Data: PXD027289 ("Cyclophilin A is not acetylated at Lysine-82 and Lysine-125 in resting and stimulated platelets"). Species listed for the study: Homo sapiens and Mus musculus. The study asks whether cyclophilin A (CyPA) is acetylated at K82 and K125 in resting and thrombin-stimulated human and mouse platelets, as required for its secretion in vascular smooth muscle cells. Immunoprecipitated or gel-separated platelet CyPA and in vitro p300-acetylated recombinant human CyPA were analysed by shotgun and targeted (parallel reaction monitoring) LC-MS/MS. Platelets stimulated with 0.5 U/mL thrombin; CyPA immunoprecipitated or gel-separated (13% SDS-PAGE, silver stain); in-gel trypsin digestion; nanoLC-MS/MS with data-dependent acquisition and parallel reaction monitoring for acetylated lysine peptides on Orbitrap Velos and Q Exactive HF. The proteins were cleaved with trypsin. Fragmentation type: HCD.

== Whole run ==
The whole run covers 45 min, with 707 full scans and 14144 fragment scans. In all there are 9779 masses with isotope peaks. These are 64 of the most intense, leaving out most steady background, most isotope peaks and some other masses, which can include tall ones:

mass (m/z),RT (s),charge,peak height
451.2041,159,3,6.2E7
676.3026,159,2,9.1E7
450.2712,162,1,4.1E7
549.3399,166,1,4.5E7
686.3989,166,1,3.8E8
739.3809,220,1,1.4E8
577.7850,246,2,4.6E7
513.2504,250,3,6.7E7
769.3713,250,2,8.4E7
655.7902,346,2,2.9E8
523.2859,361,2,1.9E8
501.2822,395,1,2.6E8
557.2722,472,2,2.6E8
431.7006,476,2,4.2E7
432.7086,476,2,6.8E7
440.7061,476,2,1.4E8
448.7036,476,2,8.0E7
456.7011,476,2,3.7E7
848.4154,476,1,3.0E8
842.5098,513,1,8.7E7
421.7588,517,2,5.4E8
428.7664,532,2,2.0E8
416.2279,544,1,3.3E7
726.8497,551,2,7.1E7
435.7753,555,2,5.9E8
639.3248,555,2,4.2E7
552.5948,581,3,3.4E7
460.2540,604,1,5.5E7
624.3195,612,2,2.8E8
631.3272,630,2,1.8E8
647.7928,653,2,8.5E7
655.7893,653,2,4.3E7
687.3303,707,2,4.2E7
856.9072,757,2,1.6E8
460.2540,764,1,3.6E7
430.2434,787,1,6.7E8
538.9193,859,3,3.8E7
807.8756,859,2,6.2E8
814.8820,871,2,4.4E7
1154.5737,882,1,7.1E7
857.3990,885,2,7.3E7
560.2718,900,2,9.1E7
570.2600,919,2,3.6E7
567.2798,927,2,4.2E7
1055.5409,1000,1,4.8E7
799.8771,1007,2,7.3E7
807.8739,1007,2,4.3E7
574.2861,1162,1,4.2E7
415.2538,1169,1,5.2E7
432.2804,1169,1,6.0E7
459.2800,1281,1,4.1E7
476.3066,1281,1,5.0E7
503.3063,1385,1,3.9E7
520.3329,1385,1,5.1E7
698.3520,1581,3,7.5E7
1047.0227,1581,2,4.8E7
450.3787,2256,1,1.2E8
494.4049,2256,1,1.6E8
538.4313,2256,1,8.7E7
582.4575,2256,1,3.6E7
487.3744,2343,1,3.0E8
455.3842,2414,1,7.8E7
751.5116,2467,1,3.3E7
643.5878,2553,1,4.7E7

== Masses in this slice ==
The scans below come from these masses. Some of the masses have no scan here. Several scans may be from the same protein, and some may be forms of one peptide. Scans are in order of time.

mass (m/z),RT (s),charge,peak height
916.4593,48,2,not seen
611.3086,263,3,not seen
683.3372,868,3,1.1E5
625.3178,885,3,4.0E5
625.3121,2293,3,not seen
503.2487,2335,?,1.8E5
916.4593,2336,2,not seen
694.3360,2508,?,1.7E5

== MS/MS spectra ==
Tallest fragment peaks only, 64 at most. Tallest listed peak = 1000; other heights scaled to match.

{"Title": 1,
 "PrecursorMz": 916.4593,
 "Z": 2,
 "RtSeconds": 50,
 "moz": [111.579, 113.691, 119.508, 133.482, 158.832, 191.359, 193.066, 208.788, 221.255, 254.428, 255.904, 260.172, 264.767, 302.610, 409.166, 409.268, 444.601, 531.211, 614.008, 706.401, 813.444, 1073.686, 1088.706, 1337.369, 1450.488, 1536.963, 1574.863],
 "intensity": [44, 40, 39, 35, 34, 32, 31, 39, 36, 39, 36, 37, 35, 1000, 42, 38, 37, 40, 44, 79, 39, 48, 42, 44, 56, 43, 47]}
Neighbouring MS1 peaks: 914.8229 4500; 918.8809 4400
Ranking:
1. EVVDELKQQNKEDEK at M+1 (45%)
From: EPM2A-interacting protein 1 (EPM2AIP1, Q7L775, Homo sapiens), if the peptide is right
Annotation:
813.444 → b7

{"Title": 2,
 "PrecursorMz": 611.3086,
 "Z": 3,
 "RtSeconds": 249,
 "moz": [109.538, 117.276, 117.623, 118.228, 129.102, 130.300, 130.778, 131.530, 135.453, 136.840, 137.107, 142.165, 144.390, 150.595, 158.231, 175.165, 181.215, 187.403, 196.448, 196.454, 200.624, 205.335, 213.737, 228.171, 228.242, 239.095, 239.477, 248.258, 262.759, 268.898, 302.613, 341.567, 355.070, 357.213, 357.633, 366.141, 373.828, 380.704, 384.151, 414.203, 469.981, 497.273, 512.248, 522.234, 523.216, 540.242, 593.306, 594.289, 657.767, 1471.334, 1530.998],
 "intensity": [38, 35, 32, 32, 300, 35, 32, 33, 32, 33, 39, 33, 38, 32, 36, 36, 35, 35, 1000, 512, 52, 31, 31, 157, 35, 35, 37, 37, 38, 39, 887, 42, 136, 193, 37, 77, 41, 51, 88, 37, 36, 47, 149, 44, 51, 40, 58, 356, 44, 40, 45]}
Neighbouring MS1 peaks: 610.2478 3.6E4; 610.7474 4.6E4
Ranking:
1. NQHTLSQPLTDEHLQA (45%)
From: EPM2A-interacting protein 1 (EPM2AIP1, Q7L775, Homo sapiens), if the peptide is right
Annotation:
594.289 → b5

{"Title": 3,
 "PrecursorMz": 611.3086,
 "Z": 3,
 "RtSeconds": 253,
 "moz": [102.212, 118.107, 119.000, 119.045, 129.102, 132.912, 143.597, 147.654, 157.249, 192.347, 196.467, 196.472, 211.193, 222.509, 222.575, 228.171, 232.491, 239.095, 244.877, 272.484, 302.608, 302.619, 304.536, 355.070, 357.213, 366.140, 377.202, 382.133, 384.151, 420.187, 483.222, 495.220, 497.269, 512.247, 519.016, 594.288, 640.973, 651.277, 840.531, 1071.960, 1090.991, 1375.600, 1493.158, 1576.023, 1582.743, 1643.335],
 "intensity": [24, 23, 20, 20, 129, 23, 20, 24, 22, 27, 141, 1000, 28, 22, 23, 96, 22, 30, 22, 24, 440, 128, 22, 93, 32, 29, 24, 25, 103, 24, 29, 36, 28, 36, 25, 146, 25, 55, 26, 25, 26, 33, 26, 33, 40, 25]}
Ranking:
1. NQHTLSQPLTDEHLQA (50%)
From: EPM2A-interacting protein 1 (EPM2AIP1, Q7L775, Homo sapiens), if the peptide is right
Annotation:
594.288 → b5

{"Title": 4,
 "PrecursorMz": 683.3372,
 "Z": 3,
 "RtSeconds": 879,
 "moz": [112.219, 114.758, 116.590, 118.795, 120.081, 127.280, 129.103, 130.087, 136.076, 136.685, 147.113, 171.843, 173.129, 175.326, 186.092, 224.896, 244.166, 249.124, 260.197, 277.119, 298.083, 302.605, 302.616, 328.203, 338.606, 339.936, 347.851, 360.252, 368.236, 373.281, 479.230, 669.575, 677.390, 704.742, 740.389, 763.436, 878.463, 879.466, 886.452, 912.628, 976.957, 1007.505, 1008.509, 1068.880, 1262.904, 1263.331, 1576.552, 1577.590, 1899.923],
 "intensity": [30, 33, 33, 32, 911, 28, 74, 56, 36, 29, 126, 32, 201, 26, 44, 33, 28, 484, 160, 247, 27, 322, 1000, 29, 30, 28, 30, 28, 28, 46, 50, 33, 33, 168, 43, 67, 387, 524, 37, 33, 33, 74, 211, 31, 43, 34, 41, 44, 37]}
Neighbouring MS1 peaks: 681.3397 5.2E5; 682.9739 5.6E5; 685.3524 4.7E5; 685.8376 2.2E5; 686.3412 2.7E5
Ranking:
1. FEDENFILKHTGPGILSM (35%)
From: Peptidyl-prolyl cis-trans isomerase A (PPIA, P62937, Homo sapiens), if the peptide is right
Annotation:
886.452 → y16^2
277.119 → b2
249.124 → a2
120.081 → Imm-F

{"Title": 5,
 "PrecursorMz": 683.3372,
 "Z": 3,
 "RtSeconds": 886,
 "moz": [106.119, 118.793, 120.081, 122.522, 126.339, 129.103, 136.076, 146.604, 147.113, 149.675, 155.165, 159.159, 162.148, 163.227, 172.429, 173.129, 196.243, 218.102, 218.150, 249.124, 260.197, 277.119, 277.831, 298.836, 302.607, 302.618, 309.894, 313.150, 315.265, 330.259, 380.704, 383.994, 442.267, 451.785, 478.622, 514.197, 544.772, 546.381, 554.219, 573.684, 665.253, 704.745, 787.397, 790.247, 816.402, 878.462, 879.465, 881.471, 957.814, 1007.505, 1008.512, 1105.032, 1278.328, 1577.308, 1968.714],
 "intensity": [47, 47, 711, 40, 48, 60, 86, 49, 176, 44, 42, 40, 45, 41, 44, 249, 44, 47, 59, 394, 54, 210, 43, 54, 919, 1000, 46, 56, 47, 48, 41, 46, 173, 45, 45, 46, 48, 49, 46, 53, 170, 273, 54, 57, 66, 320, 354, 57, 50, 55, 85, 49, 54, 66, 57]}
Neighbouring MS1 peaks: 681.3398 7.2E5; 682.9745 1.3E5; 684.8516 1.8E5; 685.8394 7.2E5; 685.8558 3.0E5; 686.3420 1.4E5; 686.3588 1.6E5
Ranking:
1. FEDENFILKHTGPGILSM (55%)
From: Peptidyl-prolyl cis-trans isomerase A (PPIA, P62937, Homo sapiens), if the peptide is right
Annotation:
277.119 → b2
249.124 → a2
120.081 → Imm-F

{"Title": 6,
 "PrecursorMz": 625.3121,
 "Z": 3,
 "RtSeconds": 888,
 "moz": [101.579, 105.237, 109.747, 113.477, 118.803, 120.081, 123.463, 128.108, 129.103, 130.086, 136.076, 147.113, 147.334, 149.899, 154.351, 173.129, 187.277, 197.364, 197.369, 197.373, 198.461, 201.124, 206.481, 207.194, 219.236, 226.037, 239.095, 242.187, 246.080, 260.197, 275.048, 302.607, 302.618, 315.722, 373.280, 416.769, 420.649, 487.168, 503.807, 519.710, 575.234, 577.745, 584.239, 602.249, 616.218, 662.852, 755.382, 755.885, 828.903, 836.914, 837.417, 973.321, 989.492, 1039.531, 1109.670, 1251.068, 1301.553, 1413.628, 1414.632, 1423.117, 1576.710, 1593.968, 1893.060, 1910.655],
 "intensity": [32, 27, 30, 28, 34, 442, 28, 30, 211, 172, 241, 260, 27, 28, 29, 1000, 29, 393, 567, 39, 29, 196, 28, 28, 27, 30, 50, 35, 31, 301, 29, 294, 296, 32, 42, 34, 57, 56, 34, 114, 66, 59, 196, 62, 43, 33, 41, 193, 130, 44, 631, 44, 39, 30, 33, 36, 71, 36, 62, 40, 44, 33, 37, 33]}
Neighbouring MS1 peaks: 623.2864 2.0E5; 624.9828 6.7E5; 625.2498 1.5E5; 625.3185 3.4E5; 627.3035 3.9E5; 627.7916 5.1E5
Ranking: unidentified

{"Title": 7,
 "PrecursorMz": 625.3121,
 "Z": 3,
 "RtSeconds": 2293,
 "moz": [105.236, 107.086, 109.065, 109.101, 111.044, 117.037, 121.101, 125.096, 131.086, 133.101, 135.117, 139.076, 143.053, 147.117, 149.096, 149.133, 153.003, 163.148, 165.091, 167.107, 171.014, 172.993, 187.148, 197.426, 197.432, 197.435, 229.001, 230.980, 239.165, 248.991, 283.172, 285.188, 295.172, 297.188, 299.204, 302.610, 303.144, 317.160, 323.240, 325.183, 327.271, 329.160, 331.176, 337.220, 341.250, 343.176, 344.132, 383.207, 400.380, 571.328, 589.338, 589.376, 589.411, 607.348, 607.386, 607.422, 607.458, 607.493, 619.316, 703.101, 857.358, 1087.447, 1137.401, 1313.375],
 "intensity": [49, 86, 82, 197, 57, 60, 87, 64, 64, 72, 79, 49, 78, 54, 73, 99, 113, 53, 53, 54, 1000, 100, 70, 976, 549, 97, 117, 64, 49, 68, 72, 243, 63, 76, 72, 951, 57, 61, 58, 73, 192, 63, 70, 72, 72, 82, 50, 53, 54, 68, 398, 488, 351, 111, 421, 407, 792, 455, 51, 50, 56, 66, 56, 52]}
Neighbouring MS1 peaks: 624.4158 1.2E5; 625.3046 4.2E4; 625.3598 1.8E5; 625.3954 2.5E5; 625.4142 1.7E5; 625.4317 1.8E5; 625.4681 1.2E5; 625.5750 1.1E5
Ranking: not identified

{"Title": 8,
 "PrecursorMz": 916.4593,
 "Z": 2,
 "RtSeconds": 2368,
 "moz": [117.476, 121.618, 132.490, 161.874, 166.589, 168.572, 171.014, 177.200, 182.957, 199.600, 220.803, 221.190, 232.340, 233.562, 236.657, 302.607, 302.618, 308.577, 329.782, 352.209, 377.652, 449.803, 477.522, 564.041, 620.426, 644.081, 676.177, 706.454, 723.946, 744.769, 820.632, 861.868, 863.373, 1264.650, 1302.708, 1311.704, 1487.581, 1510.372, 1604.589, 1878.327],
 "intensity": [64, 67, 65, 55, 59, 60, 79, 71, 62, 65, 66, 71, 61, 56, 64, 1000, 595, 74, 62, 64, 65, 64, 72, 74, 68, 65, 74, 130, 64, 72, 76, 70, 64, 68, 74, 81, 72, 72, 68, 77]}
Ranking:
1. EVVDELKQQNKEDEK at M+1 (45%)
From: EPM2A-interacting protein 1 (EPM2AIP1, Q7L775, Homo sapiens), if the peptide is right
Annotation:
1311.704 → b11

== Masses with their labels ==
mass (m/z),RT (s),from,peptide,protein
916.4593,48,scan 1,EVVDELKQQNKEDEK at M+1 (only a guess),"EPM2AIP1, if the peptide is right"
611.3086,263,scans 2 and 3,NQHTLSQPLTDEHLQA (uncertain),"EPM2AIP1, if the peptide is right"
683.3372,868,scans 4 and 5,FEDENFILKHTGPGILSM (uncertain),"PPIA, if the peptide is right"
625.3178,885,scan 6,not assigned,-
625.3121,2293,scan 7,not assigned,-
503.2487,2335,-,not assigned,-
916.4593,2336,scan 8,EVVDELKQQNKEDEK at M+1 (only a guess),"EPM2AIP1, if the peptide is right"
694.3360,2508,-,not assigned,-